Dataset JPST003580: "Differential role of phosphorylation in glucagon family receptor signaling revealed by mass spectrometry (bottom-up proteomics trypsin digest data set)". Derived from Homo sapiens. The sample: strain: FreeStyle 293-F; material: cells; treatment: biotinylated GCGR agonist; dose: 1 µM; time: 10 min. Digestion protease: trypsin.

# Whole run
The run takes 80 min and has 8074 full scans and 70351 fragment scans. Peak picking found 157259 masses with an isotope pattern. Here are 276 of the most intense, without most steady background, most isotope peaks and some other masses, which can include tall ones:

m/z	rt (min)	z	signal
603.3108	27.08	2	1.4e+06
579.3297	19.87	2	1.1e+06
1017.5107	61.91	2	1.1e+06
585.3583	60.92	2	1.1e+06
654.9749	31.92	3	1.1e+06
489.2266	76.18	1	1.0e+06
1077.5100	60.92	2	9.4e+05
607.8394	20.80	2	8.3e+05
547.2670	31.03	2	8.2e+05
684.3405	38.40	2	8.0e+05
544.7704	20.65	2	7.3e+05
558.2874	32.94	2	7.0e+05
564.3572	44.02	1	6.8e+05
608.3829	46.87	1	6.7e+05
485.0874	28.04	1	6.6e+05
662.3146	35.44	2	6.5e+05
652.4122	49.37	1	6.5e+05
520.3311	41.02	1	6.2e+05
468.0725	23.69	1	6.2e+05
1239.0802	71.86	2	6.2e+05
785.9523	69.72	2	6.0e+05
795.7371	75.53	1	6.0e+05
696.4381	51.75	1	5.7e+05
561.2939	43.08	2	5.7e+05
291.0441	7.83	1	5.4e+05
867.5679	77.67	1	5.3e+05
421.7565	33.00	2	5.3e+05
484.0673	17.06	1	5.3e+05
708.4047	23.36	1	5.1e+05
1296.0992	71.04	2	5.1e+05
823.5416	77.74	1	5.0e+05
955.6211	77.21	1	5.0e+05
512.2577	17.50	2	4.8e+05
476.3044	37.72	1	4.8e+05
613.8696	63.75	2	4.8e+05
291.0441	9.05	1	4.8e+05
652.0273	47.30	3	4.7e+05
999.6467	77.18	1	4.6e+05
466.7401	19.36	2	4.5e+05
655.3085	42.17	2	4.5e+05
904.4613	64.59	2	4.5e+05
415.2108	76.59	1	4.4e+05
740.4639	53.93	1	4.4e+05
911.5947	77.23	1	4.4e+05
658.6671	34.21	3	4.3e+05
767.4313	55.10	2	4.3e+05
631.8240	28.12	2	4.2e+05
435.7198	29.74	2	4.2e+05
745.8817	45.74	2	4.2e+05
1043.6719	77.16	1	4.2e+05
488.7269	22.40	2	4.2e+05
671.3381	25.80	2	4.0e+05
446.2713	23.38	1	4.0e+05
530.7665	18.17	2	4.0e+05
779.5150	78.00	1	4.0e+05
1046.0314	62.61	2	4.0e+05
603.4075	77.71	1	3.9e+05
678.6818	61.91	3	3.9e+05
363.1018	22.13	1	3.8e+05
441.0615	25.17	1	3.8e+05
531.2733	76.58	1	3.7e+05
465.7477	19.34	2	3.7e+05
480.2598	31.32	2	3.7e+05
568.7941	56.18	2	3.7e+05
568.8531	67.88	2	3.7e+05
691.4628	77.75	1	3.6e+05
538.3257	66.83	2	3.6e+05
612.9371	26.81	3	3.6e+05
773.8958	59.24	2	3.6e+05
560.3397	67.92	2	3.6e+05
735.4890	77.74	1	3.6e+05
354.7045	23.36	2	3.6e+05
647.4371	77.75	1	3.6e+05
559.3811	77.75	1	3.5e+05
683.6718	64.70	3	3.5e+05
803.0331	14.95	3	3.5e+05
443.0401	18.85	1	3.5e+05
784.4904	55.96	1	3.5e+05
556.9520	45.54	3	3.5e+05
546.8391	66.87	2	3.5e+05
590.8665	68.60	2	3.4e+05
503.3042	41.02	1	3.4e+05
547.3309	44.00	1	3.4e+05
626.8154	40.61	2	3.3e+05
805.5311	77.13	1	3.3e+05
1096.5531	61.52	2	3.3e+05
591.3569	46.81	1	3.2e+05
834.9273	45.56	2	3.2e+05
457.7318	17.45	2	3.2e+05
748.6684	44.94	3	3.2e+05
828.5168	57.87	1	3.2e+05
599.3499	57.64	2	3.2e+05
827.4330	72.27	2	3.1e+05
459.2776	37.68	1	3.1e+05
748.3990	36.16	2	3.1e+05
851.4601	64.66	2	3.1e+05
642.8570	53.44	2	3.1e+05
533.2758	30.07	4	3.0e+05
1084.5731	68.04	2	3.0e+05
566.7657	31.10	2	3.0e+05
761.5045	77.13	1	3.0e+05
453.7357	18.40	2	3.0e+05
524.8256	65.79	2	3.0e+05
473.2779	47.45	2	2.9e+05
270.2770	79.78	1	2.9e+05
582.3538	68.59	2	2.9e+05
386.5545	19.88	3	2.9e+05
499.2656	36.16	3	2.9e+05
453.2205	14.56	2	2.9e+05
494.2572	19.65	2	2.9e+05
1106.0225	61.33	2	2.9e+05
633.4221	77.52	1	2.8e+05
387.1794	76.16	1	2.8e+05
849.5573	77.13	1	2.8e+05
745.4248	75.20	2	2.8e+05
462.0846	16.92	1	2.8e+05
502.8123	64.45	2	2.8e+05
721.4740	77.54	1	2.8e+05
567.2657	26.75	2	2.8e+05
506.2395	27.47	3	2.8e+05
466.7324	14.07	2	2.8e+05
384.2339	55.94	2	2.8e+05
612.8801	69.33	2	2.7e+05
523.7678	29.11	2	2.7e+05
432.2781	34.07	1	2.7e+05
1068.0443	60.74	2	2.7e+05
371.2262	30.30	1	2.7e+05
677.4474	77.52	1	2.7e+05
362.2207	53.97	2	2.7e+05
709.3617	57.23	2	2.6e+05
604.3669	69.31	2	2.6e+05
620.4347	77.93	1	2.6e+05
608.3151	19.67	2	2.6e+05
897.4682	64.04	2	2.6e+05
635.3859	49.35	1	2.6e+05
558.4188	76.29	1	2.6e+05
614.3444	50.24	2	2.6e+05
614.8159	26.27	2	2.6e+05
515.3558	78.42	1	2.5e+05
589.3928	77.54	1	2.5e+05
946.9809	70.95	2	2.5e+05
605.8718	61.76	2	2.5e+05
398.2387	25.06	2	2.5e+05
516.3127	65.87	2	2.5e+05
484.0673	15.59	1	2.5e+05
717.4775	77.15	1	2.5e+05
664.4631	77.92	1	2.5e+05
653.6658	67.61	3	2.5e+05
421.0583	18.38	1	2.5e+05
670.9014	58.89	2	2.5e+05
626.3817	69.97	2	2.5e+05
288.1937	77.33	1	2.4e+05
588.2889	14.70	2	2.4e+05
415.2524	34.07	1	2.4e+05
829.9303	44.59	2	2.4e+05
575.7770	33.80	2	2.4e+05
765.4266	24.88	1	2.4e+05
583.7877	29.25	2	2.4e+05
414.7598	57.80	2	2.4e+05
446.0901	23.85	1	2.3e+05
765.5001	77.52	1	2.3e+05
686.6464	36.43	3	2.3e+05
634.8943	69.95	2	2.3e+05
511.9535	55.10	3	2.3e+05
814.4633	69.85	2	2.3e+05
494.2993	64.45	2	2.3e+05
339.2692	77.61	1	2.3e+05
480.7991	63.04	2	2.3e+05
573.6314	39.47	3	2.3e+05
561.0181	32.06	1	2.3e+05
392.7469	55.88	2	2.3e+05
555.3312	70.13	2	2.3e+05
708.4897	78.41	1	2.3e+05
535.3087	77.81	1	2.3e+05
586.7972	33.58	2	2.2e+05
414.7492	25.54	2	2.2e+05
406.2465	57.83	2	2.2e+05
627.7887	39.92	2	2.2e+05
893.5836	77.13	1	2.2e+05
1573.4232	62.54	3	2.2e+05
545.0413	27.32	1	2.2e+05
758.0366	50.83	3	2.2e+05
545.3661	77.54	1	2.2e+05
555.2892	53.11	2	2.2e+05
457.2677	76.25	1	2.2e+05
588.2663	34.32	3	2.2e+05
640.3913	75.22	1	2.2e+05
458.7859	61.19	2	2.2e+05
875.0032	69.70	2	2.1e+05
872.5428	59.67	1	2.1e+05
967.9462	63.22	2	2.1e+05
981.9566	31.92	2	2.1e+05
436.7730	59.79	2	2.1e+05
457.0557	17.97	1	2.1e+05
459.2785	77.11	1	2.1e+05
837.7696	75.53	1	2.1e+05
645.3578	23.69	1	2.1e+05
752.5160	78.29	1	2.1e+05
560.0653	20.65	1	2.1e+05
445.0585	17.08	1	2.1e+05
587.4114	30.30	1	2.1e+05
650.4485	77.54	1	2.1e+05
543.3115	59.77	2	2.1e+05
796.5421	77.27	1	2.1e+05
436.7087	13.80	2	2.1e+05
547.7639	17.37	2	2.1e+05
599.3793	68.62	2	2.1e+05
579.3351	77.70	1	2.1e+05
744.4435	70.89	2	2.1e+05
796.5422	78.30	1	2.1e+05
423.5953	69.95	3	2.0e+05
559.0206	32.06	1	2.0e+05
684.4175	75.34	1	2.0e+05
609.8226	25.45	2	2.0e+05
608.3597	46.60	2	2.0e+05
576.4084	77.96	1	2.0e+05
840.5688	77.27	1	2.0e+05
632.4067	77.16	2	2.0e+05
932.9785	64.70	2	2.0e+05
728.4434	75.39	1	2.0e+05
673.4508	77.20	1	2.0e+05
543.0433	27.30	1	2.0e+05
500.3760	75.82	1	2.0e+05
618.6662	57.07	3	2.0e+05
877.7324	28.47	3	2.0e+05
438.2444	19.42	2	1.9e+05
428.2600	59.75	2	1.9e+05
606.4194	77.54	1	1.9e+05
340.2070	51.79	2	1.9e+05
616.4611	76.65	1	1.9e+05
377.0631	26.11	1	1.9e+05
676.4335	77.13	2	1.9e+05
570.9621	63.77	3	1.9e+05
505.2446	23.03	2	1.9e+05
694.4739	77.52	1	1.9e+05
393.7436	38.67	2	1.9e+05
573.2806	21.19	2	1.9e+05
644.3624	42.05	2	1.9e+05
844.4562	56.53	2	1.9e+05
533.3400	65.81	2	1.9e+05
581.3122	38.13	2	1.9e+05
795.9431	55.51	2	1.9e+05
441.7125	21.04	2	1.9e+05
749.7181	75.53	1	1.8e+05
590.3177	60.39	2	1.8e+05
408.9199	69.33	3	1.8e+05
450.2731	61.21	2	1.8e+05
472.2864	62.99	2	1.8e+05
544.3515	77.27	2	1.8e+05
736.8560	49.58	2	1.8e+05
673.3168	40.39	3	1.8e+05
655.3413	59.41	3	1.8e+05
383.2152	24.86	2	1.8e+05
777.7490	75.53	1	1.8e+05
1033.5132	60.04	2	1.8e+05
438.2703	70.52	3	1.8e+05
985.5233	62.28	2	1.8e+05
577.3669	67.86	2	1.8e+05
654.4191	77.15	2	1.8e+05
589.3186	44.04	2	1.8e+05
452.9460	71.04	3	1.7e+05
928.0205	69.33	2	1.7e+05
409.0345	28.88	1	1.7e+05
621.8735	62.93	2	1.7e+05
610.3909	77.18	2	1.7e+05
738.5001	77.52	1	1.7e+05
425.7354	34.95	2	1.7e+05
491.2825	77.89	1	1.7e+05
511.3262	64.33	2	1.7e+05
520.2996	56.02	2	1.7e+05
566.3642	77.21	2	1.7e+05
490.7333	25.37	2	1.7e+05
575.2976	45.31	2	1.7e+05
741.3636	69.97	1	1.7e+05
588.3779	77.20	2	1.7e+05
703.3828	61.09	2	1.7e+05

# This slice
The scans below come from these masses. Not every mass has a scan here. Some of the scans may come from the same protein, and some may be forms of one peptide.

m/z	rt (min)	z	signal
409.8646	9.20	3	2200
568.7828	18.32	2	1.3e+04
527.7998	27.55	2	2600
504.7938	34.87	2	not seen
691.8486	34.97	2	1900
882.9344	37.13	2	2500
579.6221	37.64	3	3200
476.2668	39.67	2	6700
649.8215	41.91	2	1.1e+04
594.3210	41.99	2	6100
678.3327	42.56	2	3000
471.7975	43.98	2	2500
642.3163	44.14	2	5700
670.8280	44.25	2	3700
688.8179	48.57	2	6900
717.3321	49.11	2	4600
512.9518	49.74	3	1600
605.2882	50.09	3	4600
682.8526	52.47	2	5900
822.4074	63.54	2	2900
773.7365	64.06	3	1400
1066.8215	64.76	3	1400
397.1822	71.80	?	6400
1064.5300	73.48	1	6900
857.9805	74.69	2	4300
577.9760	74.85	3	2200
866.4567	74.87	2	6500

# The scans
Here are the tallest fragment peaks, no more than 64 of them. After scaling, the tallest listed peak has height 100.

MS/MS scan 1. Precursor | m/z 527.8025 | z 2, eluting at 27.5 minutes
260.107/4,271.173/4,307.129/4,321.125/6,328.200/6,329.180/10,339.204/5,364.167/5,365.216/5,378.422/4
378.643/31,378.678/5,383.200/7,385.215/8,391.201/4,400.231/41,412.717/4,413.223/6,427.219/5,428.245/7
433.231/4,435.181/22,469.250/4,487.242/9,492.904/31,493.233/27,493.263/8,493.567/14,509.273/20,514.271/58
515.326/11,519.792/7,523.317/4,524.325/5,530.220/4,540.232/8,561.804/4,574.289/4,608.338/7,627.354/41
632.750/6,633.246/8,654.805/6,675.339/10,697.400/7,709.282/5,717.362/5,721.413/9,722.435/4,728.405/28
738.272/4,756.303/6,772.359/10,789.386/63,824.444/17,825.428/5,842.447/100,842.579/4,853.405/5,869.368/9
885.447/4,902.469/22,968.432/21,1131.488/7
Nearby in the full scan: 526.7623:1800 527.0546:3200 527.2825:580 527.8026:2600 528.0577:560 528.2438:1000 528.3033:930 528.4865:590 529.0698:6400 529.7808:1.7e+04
Candidate: LVNTINPGAR (0.99)
What each peak is: 400.231 is y4 | 514.271 is y5 +N | 627.354 is y6 +I | 728.405 is y7 +T | 842.447 is y8 +N | 428.245 is b4 | 383.200 is y4-17 | 824.444 is y8-18 | 825.428 is y8-17 | 412.717 is y8-18^2 | 523.317 is b5-18 | 329.180 is int(NTI)

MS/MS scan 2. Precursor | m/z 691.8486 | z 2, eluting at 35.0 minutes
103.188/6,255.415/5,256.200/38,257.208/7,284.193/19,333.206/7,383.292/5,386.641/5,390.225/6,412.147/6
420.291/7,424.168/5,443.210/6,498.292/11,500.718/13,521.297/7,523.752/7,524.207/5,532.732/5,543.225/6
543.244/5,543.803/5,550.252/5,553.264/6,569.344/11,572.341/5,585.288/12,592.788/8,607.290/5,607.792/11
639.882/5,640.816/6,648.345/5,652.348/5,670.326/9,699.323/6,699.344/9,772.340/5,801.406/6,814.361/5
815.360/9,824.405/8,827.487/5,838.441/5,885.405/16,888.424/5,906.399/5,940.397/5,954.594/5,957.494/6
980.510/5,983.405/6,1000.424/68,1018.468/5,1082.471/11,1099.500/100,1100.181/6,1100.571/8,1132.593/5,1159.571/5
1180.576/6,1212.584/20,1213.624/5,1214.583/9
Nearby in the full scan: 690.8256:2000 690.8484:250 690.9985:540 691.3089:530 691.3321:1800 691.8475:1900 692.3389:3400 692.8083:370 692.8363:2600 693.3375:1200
Candidate: [Carbamidomethyl]-LLVDADNC[Carbamidomethyl]LHR (0.80); or something unlisted (0.20)
What each peak is: 585.288 is y4 | 699.344 is y5 +N | 814.361 is y6 +D | 885.405 is y7 +A | 443.210 is y7^2 | 1000.424 is y8 +D | 500.718 is y8^2 | 1099.500 is y9 +V | 550.252 is y9^2 | 1212.584 is y10 +L | 284.193 is b2 +[Carbamidomethyl]-LL | 498.292 is b4 +VD | 983.405 is y8-17 | 1082.471 is y9-17 | 256.200 is a2

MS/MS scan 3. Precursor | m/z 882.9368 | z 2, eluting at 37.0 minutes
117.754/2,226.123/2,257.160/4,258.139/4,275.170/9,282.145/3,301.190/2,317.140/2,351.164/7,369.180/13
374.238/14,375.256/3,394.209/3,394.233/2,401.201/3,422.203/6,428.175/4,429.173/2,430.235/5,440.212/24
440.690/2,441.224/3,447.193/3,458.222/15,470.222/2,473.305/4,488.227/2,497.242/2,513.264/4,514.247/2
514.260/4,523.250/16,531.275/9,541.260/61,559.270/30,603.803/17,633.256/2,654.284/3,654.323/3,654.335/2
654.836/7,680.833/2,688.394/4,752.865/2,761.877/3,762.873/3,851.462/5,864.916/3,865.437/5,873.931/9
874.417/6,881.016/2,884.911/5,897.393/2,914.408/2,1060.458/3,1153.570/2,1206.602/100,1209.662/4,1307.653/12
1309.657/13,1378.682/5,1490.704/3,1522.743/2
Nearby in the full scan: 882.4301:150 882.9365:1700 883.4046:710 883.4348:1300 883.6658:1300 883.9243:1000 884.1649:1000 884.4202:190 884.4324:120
Candidate: ELGSATPEEYNTVVQK (0.99)
What each peak is: 275.170 is y2 +QK | 374.238 is y3 +V | 473.305 is y4 +V | 688.394 is y6 +NT | 851.462 is y7 +Y | 1206.602 is y10 +PEE | 603.803 is y10^2 | 1307.653 is y11 +T | 654.323 is y11^2 | 1378.682 is y12 +A | 1522.743 is y14 +GS | 761.877 is y14^2 | 458.222 is b5 | 559.270 is b6 +T | 914.408 is b9 +PEE | 1490.704 is b14 | 257.160 is y2-18 | 680.833 is y12-18^2 | 752.865 is y14-18^2 | 282.145 is b3-18 | 369.180 is b4-18 | 440.212 is b5-18 | 541.260 is b6-18 | 531.275 is a6 | 873.931 is precursor-18^2 | 874.417 is precursor-17^2

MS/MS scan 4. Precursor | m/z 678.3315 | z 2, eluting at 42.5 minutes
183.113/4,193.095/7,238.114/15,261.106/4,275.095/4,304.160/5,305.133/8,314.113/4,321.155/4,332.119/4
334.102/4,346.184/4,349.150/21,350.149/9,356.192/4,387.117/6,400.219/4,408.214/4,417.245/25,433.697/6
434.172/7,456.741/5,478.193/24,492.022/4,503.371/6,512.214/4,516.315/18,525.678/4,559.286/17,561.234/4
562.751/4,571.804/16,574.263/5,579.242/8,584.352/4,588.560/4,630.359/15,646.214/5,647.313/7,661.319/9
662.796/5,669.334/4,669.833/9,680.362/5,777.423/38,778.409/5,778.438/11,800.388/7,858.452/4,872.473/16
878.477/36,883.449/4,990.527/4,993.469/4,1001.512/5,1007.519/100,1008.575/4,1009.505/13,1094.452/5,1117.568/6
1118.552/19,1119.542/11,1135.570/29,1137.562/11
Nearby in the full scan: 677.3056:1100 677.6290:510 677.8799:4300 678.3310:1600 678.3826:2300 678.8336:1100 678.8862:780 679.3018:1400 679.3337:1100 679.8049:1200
Candidate: [Carbamidomethyl]-YQETFNVIER (0.85); or something unlisted (0.15)
What each peak is: 304.160 is y2 +ER | 417.245 is y3 +I | 516.315 is y4 +V | 630.359 is y5 +N | 777.423 is y6 +F | 878.477 is y7 +T | 1007.519 is y8 +E | 1135.570 is y9 +Q | 349.150 is b2 +[Carbamidomethyl]-YQ | 478.193 is b3 +E | 579.242 is b4 +T | 400.219 is y3-17 | 1117.568 is y9-18 | 1118.552 is y9-17 | 559.286 is y9-18^2 | 332.119 is b2-17 | 561.234 is b4-18 | 193.095 is a1 | 321.155 is a2 | 669.334 is precursor-18^2

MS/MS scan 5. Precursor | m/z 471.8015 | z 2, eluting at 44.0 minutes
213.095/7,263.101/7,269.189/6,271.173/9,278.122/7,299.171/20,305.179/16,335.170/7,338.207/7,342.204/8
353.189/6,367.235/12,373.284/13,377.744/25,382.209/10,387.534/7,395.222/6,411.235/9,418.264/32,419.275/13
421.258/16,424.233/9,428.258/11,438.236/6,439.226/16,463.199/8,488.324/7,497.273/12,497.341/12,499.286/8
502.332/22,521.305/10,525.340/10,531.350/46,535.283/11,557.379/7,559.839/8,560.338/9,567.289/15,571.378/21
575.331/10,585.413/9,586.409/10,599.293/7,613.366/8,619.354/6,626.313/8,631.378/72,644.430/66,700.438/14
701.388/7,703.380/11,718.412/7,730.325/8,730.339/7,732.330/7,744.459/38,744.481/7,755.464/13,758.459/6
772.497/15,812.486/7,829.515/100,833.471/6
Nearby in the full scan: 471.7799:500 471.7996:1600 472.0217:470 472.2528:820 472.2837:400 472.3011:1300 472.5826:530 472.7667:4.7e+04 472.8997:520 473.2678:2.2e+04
Candidate: LGQLLLSAK (0.99)
What each peak is: 305.179 is y3 +SAK | 418.264 is y4 +L | 531.350 is y5 +L | 644.430 is y6 +L | 772.497 is y7 +Q | 829.515 is y8 +G | 299.171 is b3 +LGQ | 525.340 is b5 +LL | 755.464 is y7-17 | 377.744 is y7-18^2 | 812.486 is y8-17 | 395.222 is b4-17 | 271.173 is a3 | 497.341 is a5

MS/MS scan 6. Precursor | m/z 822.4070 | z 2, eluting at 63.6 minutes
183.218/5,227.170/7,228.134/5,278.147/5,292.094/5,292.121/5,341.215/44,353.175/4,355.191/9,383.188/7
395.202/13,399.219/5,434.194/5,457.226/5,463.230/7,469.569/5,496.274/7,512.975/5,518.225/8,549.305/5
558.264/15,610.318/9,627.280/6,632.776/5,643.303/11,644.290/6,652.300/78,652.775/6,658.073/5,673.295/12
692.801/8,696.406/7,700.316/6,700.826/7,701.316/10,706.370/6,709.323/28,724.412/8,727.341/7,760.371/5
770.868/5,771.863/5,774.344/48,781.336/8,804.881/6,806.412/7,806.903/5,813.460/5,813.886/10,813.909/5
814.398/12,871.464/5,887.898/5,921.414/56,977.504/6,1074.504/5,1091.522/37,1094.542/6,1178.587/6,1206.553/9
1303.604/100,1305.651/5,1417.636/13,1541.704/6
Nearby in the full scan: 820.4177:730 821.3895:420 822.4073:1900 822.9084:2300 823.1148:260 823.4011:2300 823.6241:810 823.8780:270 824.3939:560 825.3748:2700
Candidate: LLNPDGLFTDYYGR (0.99)
What each peak is: 395.202 is y3 +YGR | 558.264 is y4 +Y | 673.295 is y5 +D | 774.344 is y6 +T | 921.414 is y7 +F | 1091.522 is y9 +GL | 1206.553 is y10 +D | 1303.604 is y11 +P | 652.300 is y11^2 | 1417.636 is y12 +N | 709.323 is y12^2 | 341.215 is b3 +LLN | 610.318 is b6 +PDG | 1074.504 is y9-17 | 643.303 is y11-18^2 | 700.316 is y12-18^2 | 706.370 is b7-17 | 813.886 is precursor-17^2 | 228.134 is int(LN)

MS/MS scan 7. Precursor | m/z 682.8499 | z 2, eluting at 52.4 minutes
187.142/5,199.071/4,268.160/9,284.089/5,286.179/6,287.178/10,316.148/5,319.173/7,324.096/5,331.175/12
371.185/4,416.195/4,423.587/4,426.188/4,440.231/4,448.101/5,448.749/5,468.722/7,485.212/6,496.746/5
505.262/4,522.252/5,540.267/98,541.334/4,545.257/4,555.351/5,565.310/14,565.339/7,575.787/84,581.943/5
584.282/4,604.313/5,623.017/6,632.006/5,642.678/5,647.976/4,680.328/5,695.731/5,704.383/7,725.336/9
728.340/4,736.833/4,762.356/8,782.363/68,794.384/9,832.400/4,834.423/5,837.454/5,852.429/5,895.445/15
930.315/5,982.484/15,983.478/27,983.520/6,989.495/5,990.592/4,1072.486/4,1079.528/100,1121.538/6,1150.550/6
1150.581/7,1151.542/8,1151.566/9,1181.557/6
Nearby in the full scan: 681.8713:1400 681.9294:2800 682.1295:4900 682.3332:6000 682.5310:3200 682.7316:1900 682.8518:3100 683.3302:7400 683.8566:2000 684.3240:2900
Candidate: TLAPSLGC[Carbamidomethyl]FVGSR (0.99)
What each peak is: 319.173 is y3 +GSR | 565.310 is y5 +FV | 725.336 is y6 +C[Carbamidomethyl] | 782.363 is y7 +G | 895.445 is y8 +L | 982.484 is y9 +S | 1079.528 is y10 +P | 540.267 is y10^2 | 1150.581 is y11 +A | 575.787 is y11^2 | 286.179 is b3 +TLA | 565.339 is b6-18 | 187.142 is a2

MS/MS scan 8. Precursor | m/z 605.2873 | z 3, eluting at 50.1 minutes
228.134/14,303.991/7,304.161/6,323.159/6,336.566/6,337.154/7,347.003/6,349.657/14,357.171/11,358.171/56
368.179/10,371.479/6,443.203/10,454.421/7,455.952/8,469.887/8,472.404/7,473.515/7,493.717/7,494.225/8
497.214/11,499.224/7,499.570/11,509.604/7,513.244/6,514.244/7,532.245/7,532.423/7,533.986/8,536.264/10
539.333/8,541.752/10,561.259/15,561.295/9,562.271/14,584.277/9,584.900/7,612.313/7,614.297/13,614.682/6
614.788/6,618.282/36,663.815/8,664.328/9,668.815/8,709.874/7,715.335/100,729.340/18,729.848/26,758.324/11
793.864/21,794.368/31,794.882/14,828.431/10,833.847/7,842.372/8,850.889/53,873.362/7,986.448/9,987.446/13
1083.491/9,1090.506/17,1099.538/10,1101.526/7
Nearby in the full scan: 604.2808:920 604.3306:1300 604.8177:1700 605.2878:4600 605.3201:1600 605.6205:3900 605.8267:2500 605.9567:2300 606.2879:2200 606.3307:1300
Candidate: INEMVHFDLPGQEER (0.99)
What each peak is: 304.161 is y2 +ER | 561.259 is y4 +QE | 618.282 is y5 +G | 715.335 is y6 +P | 358.171 is y6^2 | 828.431 is y7 +L | 1090.506 is y9 +FD | 614.297 is y10^2 +H | 663.815 is y11^2 +V | 729.340 is y12^2 +M | 793.864 is y13^2 +E | 850.889 is y14^2 +N | 228.134 is b2 +IN | 357.171 is b3 +E | 986.448 is b8 | 493.717 is b8^2 | 1099.538 is b9 +L | 349.657 is y6-17^2 | 842.372 is y14-17^2 | 541.752 is b9-17^2 | 497.214 is int(EMVH) | 513.244 is int(HFDL) | 729.848 is y12^2+i | 794.368 is y13^2+i

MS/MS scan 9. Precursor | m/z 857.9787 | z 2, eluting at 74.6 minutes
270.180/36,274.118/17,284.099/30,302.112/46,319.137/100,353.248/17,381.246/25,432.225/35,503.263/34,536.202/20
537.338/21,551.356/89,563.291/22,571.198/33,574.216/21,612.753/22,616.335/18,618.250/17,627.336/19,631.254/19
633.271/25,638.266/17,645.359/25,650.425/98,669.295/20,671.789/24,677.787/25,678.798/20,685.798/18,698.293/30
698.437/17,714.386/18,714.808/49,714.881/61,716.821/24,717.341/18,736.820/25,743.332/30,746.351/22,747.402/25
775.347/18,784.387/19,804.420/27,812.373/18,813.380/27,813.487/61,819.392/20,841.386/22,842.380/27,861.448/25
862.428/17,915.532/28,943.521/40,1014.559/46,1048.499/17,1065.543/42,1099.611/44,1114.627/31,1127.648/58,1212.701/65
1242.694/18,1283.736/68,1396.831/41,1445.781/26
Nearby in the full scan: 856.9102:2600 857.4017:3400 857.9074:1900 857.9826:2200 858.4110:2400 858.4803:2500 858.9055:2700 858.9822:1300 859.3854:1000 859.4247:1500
Candidate: AVVPLGLYTGQLALNW (0.99)
What each peak is: 319.137 is y2 +NW | 432.225 is y3 +L | 503.263 is y4 +A | 1065.543 is y9 | 1445.781 is y13 | 270.180 is b3 +AVV | 537.338 is b6 +PLG | 650.425 is b7 +L | 813.487 is b8 +Y | 1099.611 is b11 +TGQ | 1212.701 is b12 +L | 1283.736 is b13 +A | 1396.831 is b14 +L | 302.112 is y2-17 | 1048.499 is y9-17 | 645.359 is int(PLGLYT)

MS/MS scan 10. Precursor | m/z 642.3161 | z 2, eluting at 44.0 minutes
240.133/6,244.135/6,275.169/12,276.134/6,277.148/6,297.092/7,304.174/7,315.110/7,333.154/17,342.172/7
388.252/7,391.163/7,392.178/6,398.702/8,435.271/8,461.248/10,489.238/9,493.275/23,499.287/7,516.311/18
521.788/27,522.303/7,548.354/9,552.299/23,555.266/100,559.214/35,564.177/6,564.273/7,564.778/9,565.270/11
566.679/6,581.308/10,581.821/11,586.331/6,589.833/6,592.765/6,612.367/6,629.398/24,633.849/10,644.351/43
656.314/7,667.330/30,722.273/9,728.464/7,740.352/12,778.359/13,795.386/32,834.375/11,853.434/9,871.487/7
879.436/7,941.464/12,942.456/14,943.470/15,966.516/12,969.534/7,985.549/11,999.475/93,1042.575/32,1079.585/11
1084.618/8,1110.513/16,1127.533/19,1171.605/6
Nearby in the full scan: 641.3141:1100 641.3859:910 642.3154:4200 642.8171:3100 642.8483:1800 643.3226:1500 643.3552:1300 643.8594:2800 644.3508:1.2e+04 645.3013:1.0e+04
Candidate: GVQGFQDYIEK (0.99)
What each peak is: 552.299 is y4 | 667.330 is y5 +D | 795.386 is y6 +Q | 942.456 is y7 +F | 999.475 is y8 +G | 1127.533 is y9 +Q | 564.273 is y9^2 | 342.172 is b4 | 489.238 is b5 +F | 778.359 is y6-17 | 1110.513 is y9-17 | 555.266 is y9-18^2 | 461.248 is a5 | 333.154 is int(QGF) | 391.163 is int(FQD) | 392.178 is int(DYI) | 564.778 is y9^2+i

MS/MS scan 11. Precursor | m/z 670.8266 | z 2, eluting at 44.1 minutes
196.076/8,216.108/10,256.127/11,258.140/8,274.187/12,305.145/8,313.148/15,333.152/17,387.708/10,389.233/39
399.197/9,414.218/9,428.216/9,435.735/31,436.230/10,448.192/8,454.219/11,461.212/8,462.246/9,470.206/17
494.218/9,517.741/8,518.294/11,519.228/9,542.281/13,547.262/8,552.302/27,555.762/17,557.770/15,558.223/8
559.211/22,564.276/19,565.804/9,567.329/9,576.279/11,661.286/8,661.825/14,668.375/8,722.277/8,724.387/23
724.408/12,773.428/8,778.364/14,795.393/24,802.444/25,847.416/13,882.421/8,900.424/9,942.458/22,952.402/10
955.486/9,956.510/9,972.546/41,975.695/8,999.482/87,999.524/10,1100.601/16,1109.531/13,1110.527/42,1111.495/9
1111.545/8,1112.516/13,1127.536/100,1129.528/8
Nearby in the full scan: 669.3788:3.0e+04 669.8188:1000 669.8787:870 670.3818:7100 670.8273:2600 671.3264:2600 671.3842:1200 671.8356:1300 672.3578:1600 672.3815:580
Compared with scan 10, this peptide measures about 57.02 Da heavier. The peaks in common include that scan's y4, y6, y7, y8, y9 and y9^2. Moved by the same mass: scan 10's b4 to 399.197.
Candidate: [Carbamidomethyl]-GVQGFQDYIEK (0.65); or something unlisted (0.35)
What each peak is: 389.233 is y3 +IEK | 552.302 is y4 +Y | 795.393 is y6 +QD | 942.458 is y7 +F | 999.482 is y8 +G | 1127.536 is y9 +Q | 564.276 is y9^2 | 399.197 is b4 | 952.402 is b8 | 778.364 is y6-17 | 1109.531 is y9-18 | 1110.527 is y9-17 | 555.762 is y9-17^2 | 661.825 is precursor-18^2 | 461.212 is int(QGFQ)

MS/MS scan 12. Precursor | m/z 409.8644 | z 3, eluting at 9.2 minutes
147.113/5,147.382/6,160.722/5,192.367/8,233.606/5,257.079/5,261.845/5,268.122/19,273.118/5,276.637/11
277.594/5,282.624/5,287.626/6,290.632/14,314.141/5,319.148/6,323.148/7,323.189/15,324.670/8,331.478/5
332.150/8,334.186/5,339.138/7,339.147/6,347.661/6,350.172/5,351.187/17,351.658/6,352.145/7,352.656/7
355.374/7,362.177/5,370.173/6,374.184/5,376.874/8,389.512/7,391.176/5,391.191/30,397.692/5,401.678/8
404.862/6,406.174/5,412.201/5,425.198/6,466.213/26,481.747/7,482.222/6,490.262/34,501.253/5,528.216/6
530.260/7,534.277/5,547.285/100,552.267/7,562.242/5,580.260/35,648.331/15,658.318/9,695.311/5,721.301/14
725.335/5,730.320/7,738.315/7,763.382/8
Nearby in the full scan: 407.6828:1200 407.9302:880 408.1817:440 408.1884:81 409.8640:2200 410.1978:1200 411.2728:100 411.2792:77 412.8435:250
Candidate: RGHDNTGVTDR (0.99)
What each peak is: 391.191 is y3 +TDR | 490.262 is y4 +V | 547.285 is y5 +G | 648.331 is y6 +T | 324.670 is y6^2 | 351.187 is b3 +RGH | 466.213 is b4 +D | 580.260 is b5 +N | 290.632 is b5^2 | 738.315 is b7 +TG | 273.118 is y2-17 | 530.260 is y5-17 | 562.242 is b5-18 | 332.150 is b6-18^2 | 721.301 is b7-17 | 323.189 is a3

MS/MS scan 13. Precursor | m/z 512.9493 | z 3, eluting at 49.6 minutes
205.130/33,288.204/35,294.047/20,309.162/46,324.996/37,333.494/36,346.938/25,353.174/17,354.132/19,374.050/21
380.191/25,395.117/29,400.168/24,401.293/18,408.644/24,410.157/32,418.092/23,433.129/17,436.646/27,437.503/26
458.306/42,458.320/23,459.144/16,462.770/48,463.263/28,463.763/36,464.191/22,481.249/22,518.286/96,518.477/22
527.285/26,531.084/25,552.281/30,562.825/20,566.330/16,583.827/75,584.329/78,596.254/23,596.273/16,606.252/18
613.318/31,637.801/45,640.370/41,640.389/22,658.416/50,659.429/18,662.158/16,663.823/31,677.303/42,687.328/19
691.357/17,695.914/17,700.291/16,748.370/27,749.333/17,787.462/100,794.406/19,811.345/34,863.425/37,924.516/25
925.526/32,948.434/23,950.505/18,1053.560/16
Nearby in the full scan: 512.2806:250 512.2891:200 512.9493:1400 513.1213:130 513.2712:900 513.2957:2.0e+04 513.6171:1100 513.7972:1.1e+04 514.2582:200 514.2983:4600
Candidate: EQILEHESLGLLR (0.99)
What each peak is: 288.204 is y2 +LR | 401.293 is y3 +L | 458.306 is y4 +G | 658.416 is y6 +SL | 787.462 is y7 +E | 924.516 is y8 +H | 462.770 is y8^2 | 1053.560 is y9 +E | 527.285 is y9^2 | 583.827 is y10^2 +L | 640.370 is y11^2 +I | 613.318 is b5 | 518.286 is y9-18^2 | 948.434 is b8-18 | 380.191 is int(LEH) | 584.329 is y10^2+i

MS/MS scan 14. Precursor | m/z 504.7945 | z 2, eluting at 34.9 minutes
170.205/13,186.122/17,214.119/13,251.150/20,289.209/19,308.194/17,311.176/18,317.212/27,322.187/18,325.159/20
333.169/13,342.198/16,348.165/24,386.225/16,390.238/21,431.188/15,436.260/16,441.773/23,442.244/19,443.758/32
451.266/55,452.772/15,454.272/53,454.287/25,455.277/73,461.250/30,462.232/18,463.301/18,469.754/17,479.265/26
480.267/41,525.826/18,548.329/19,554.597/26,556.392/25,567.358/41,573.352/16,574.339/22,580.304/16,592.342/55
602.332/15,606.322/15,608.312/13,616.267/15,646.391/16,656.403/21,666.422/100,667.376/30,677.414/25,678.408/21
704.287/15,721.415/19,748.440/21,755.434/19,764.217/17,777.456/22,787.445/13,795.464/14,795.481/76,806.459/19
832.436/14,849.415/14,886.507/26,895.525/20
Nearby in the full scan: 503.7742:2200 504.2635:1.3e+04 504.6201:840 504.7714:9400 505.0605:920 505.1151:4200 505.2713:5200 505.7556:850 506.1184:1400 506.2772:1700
Candidate: NVEVLHLGK (0.99)
What each peak is: 317.212 is y3 +LGK | 454.272 is y4 +H | 567.358 is y5 +L | 666.422 is y6 +V | 795.464 is y7 +E | 214.119 is b2 +NV | 436.260 is y4-18 | 777.456 is y7-18 | 787.445 is b7-18 | 186.122 is a2

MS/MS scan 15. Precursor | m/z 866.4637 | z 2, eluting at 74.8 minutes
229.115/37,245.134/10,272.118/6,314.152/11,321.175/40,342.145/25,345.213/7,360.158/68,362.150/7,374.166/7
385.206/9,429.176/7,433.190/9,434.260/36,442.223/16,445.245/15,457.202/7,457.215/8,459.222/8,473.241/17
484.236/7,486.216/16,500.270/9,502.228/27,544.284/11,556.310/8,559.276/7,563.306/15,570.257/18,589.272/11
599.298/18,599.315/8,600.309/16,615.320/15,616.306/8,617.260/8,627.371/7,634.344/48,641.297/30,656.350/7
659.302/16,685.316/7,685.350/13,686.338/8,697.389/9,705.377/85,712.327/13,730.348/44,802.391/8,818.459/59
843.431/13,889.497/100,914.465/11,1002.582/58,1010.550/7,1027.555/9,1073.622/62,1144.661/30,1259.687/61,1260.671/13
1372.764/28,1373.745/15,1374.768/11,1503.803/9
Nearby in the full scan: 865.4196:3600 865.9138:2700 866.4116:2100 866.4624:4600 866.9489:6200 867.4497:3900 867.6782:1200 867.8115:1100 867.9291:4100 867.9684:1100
Candidate: EVMLDAALALAAEISSK (0.99)
What each peak is: 321.175 is y3 +SSK | 434.260 is y4 +I | 563.306 is y5 +E | 634.344 is y6 +A | 705.377 is y7 +A | 818.459 is y8 +L | 889.497 is y9 +A | 445.245 is y9^2 | 1002.582 is y10 +L | 1073.622 is y11 +A | 1144.661 is y12 +A | 1259.687 is y13 +D | 1372.764 is y14 +L | 1503.803 is y15 +M | 229.115 is b2 +EV | 360.158 is b3 +M | 473.241 is b4 +L | 659.302 is b6 +DA | 730.348 is b7 +A | 843.431 is b8 +L | 914.465 is b9 +A | 1027.555 is b10 +L | 342.145 is b3-18 | 570.257 is b5-18 | 641.297 is b6-18 | 712.327 is b7-18 | 385.206 is int(LAAE)

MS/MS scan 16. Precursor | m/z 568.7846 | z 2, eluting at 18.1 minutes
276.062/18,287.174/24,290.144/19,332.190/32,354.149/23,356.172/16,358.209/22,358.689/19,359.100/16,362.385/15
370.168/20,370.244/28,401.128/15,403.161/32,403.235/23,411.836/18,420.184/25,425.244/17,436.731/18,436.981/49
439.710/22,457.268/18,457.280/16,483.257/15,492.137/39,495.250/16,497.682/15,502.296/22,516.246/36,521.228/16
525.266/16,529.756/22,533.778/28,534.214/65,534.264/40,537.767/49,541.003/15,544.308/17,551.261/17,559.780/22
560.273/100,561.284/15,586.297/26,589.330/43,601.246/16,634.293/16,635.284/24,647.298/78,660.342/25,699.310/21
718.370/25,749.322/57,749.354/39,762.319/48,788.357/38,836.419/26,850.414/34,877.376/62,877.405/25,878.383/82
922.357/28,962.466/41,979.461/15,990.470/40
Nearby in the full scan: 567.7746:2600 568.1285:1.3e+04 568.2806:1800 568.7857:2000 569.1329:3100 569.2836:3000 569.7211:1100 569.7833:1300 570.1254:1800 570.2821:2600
Candidate: [Carbamidomethyl]-QRYEDQLK (0.30); or QRYE[Carbamidomethyl]DQLK (0.05); or something unlisted (0.65)
What each peak is for the first candidate: 634.293 is b4 | 749.322 is b5 +D | 877.376 is b6 +Q | 990.470 is b7 +L | 370.244 is y3-18 | 962.466 is a7 | 559.780 is precursor-18^2 | 560.273 is precursor-17^2

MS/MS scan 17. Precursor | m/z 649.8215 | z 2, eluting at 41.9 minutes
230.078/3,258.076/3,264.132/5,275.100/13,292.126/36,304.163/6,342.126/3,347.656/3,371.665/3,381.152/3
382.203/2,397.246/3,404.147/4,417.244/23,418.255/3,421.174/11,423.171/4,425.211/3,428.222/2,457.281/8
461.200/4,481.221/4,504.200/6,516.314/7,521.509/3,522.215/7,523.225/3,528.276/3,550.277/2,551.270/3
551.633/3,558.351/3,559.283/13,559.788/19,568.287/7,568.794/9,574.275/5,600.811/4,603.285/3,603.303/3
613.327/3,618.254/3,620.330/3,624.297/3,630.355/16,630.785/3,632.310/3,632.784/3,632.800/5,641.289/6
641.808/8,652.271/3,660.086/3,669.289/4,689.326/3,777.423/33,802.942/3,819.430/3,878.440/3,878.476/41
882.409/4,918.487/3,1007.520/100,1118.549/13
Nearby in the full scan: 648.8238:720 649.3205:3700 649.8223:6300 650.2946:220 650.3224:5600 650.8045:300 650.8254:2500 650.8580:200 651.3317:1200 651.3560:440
Compared with scan 4, this peptide measures about 57.02 Da lighter. The peaks in common include that scan's y2, y3, y4, y5, y6, y7 and y8. Shifted by that mass: scan 4's b2 to 292.126, b3 to 421.174, b4 to 522.215.
Candidate: YQETFNVIER (0.99)
What each peak is: 304.163 is y2 +ER | 417.244 is y3 +I | 516.314 is y4 +V | 630.355 is y5 +N | 777.423 is y6 +F | 878.476 is y7 +T | 1007.520 is y8 +E | 568.287 is y9^2 +Q | 292.126 is b2 +YQ | 421.174 is b3 +E | 522.215 is b4 +T | 669.289 is b5 +F | 882.409 is b7 +NV | 613.327 is y5-17 | 1118.549 is y9-17 | 559.283 is y9-18^2 | 559.788 is y9-17^2 | 275.100 is b2-17 | 404.147 is b3-17 | 504.200 is b4-18 | 652.271 is b5-17 | 264.132 is a2 | 568.794 is y9^2+i

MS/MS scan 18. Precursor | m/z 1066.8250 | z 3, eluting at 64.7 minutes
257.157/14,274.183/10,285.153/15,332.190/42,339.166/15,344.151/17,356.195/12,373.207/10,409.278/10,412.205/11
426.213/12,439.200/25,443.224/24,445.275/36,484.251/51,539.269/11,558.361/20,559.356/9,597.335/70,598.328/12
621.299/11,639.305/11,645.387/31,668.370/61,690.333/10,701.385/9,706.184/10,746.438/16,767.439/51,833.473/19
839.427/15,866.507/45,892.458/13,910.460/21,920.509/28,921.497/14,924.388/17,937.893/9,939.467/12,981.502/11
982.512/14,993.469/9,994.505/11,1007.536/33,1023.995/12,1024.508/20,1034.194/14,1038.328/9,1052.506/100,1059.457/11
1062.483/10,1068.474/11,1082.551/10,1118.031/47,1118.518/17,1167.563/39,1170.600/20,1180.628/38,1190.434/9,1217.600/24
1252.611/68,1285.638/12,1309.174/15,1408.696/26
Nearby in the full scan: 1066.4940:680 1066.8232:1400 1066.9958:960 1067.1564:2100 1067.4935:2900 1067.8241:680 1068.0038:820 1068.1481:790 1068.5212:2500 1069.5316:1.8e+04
Candidate: FAGYVTSIAATELEDDDDDYSSSTSLLGQK (0.99)
What each peak is: 332.190 is y3 +GQK | 445.275 is y4 +L | 558.361 is y5 +L | 645.387 is y6 +S | 746.438 is y7 +T | 833.473 is y8 +S | 920.509 is y9 +S | 1007.536 is y10 +S | 1170.600 is y11 +Y | 1285.638 is y12 +D | 937.893 is y17^2 | 439.200 is b4 | 639.305 is b6 +VT | 839.427 is b8 +SI | 910.460 is b9 +A | 981.502 is b10 +A | 1082.551 is b11 +T | 621.299 is b6-18 | 892.458 is b9-18 | 373.207 is int(TSIA) | 982.512 is b10+i

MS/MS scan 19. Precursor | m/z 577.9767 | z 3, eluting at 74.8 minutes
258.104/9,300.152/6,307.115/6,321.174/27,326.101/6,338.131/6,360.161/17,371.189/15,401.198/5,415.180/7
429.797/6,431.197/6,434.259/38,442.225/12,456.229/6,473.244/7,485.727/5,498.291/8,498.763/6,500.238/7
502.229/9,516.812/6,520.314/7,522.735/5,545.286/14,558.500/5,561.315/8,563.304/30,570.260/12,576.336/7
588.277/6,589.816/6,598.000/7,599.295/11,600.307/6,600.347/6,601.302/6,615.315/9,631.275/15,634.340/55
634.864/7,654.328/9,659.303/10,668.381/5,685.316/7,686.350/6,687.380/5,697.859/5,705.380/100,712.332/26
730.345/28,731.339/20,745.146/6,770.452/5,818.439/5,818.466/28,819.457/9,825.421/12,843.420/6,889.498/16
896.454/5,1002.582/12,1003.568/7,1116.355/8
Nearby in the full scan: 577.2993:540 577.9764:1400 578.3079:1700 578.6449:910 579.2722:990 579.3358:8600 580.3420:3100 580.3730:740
The same neutral mass as scan 15, at another charge and at about the same time. Shared peaks include that scan's y3, y4, y5, y6, y7, y8, y9 and y10.
Candidate: EVMLDAALALAAEISSK (0.99)
What each peak is: 321.174 is y3 +SSK | 434.259 is y4 +I | 563.304 is y5 +E | 634.340 is y6 +A | 705.380 is y7 +A | 818.466 is y8 +L | 889.498 is y9 +A | 1002.582 is y10 +L | 360.161 is b3 +EVM | 473.244 is b4 +L | 588.277 is b5 +D | 659.303 is b6 +A | 730.345 is b7 +A | 843.420 is b8 +L | 545.286 is y5-18 | 687.380 is y7-18 | 570.260 is b5-18 | 712.332 is b7-18 | 825.421 is b8-18 | 896.454 is b9-18 | 431.197 is int(MLDA)

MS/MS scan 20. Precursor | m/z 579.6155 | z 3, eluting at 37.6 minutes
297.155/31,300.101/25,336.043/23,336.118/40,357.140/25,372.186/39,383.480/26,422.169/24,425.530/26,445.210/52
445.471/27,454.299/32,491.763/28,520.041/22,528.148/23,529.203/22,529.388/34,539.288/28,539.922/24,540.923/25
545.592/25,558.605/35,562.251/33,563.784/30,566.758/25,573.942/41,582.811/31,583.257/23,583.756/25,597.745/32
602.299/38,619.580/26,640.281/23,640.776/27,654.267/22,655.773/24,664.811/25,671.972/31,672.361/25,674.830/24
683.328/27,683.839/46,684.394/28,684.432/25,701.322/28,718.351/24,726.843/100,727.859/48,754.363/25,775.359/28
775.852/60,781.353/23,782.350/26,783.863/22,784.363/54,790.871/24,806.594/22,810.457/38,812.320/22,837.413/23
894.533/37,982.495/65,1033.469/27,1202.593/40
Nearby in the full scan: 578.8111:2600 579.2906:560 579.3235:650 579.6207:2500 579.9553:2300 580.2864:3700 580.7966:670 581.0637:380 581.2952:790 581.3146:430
Candidate: not identified

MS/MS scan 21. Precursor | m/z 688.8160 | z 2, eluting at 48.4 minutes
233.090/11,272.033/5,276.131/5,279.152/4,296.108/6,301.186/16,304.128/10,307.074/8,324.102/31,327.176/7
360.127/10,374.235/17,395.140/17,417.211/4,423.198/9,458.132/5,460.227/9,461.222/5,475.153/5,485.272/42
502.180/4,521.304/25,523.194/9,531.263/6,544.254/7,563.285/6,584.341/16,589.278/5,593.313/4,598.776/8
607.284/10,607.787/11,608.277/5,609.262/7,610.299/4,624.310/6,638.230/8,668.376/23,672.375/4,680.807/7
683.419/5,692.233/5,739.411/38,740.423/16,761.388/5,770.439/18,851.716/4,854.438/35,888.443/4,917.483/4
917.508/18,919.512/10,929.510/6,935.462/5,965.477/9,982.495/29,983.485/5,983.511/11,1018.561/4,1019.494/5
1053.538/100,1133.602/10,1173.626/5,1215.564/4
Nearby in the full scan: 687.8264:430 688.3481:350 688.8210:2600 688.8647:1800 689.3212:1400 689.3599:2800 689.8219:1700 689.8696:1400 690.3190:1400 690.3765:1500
Candidate: YC[Carbamidomethyl]AQDAFFQVK (0.99)
What each peak is: 374.235 is y3 +QVK | 521.304 is y4 +F | 668.376 is y5 +F | 739.411 is y6 +A | 854.438 is y7 +D | 982.495 is y8 +Q | 1053.538 is y9 +A | 607.284 is y10^2 +C[Carbamidomethyl] | 324.102 is b2 +YC[Carbamidomethyl] | 395.140 is b3 +A | 523.194 is b4 +Q | 638.230 is b5 +D | 965.477 is y8-17 | 598.776 is y10-17^2 | 692.233 is b6-17 | 296.108 is a2 | 276.131 is int(FQ) | 423.198 is int(FFQ) | 607.787 is y10^2+i

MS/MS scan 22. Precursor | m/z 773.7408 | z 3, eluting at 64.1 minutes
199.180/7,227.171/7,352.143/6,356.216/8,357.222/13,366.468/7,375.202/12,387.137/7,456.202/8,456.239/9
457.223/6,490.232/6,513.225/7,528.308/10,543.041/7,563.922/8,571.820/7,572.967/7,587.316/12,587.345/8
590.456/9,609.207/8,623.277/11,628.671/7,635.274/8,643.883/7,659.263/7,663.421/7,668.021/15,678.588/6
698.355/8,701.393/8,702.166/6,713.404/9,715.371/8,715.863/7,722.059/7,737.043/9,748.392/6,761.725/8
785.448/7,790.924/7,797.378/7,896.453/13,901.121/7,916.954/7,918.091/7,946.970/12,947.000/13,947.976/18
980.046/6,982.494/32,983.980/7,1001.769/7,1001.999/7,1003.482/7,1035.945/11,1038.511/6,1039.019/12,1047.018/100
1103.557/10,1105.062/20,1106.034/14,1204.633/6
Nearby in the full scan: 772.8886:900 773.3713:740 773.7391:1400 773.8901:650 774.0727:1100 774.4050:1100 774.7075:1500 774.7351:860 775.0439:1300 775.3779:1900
Candidate: LLEATSYLSHQLDFNVLNNK (0.90)
What each peak is: 375.202 is y3 +NNK | 587.345 is y5 +VL | 701.393 is y6 +N | 1204.633 is y10 | 896.453 is y15^2 | 946.970 is y16^2 +T | 982.494 is y17^2 +A | 1047.018 is y18^2 +E | 1103.557 is y19^2 +L | 356.216 is b3 +LLE | 528.308 is b5 +AT | 1038.511 is y18-17^2 | 199.180 is a2 | 490.232 is int(LDFN) | 1039.019 is y18-17^2+i

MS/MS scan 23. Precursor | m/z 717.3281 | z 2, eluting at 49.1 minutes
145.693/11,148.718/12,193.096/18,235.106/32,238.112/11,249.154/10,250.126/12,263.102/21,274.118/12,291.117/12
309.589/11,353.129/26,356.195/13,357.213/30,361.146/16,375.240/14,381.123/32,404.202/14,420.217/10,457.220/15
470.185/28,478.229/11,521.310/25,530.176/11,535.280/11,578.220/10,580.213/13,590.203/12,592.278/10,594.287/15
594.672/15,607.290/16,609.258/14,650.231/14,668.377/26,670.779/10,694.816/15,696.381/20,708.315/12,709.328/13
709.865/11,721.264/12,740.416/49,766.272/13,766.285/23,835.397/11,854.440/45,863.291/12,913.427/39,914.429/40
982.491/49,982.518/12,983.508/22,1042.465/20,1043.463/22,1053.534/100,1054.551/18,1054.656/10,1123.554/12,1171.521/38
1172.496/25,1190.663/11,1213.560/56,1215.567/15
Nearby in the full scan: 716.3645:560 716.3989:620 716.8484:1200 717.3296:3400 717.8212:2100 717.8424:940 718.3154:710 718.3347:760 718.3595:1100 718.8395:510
Compared with scan 21, this peptide measures about 57.02 Da heavier. Recurring here: scan 21's y4, y5, y7, y8, y9 and y10^2. Shifted by that mass: that scan's b2 to 381.123, b4 to 580.213.
Candidate: [Carbamidomethyl]-YC[Carbamidomethyl]AQDAFFQVK (0.90)
What each peak is: 521.310 is y4 | 668.377 is y5 +F | 854.440 is y7 +DA | 982.491 is y8 +Q | 1053.534 is y9 +A | 1213.560 is y10 +C[Carbamidomethyl] | 607.290 is y10^2 | 381.123 is b2 +[Carbamidomethyl]-YC[Carbamidomethyl] | 580.213 is b4 +AQ | 766.285 is b6 +DA | 357.213 is y3-17 | 193.096 is a1 | 353.129 is a2 | 708.315 is precursor-18^2

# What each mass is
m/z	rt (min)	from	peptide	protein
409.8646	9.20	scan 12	RGHDNTGVTDR	PEX1
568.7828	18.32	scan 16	[Carbamidomethyl]-QRYEDQLK (only a guess)	ATAD3A (or a close relative), if the peptide is right
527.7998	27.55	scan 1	LVNTINPGAR	UPF1
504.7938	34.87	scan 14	NVEVLHLGK	PEX1
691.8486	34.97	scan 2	[Carbamidomethyl]-LLVDADNC[Carbamidomethyl]LHR (uncertain)	FAM120A, if the peptide is right
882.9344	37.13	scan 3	ELGSATPEEYNTVVQK	ATR
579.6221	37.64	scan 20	unlabelled	-
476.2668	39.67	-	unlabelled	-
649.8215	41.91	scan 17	YQETFNVIER	ECH1
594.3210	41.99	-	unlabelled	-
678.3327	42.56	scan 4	[Carbamidomethyl]-YQETFNVIER	ECH1
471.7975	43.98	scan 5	LGQLLLSAK	ATR
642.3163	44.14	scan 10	GVQGFQDYIEK	FAM120A
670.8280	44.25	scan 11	[Carbamidomethyl]-GVQGFQDYIEK (uncertain)	FAM120A, if the peptide is right
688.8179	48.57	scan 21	YC[Carbamidomethyl]AQDAFFQVK	ECH1
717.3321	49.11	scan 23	[Carbamidomethyl]-YC[Carbamidomethyl]AQDAFFQVK	ECH1
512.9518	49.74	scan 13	EQILEHESLGLLR	ATR
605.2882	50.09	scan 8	INEMVHFDLPGQEER	ATAD3A
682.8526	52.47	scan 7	TLAPSLGC[Carbamidomethyl]FVGSR	TSPO
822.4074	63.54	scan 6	LLNPDGLFTDYYGR	SCO2
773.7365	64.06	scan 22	LLEATSYLSHQLDFNVLNNK	KDM1A
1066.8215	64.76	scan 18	FAGYVTSIAATELEDDDDDYSSSTSLLGQK	SF3B1
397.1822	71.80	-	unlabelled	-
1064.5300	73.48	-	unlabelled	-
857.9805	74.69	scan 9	AVVPLGLYTGQLALNW	TSPO
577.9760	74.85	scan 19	EVMLDAALALAAEISSK	ECH1
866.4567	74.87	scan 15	EVMLDAALALAAEISSK	ECH1

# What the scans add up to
- Scans 3, 5 and 13: 3 peptides of Serine/threonine-protein kinase ATR (ATR, Q13535). These scans cover residues 17-32, 1704-1716 and 1804-1812 of its 2644 residues.
- Scans 4, 15, 17, 19, 21 and 23: 3 peptides of Delta(3,5)-Delta(2,4)-dienoyl-CoA isomerase, mitochondrial (ECH1, Q13011). These scans cover residues 149-158, 186-196 and 251-267 of its 328 residues.
- Scans 7 and 9: 2 peptides of Translocator protein (TSPO, P30536). These scans cover residues 12-24 and 78-93 of its 169 residues.
- Scans 12 and 14: 2 peptides of Peroxisomal ATPase PEX1 (PEX1, O43933). These scans cover residues 403-411 and 949-959 of its 1283 residues.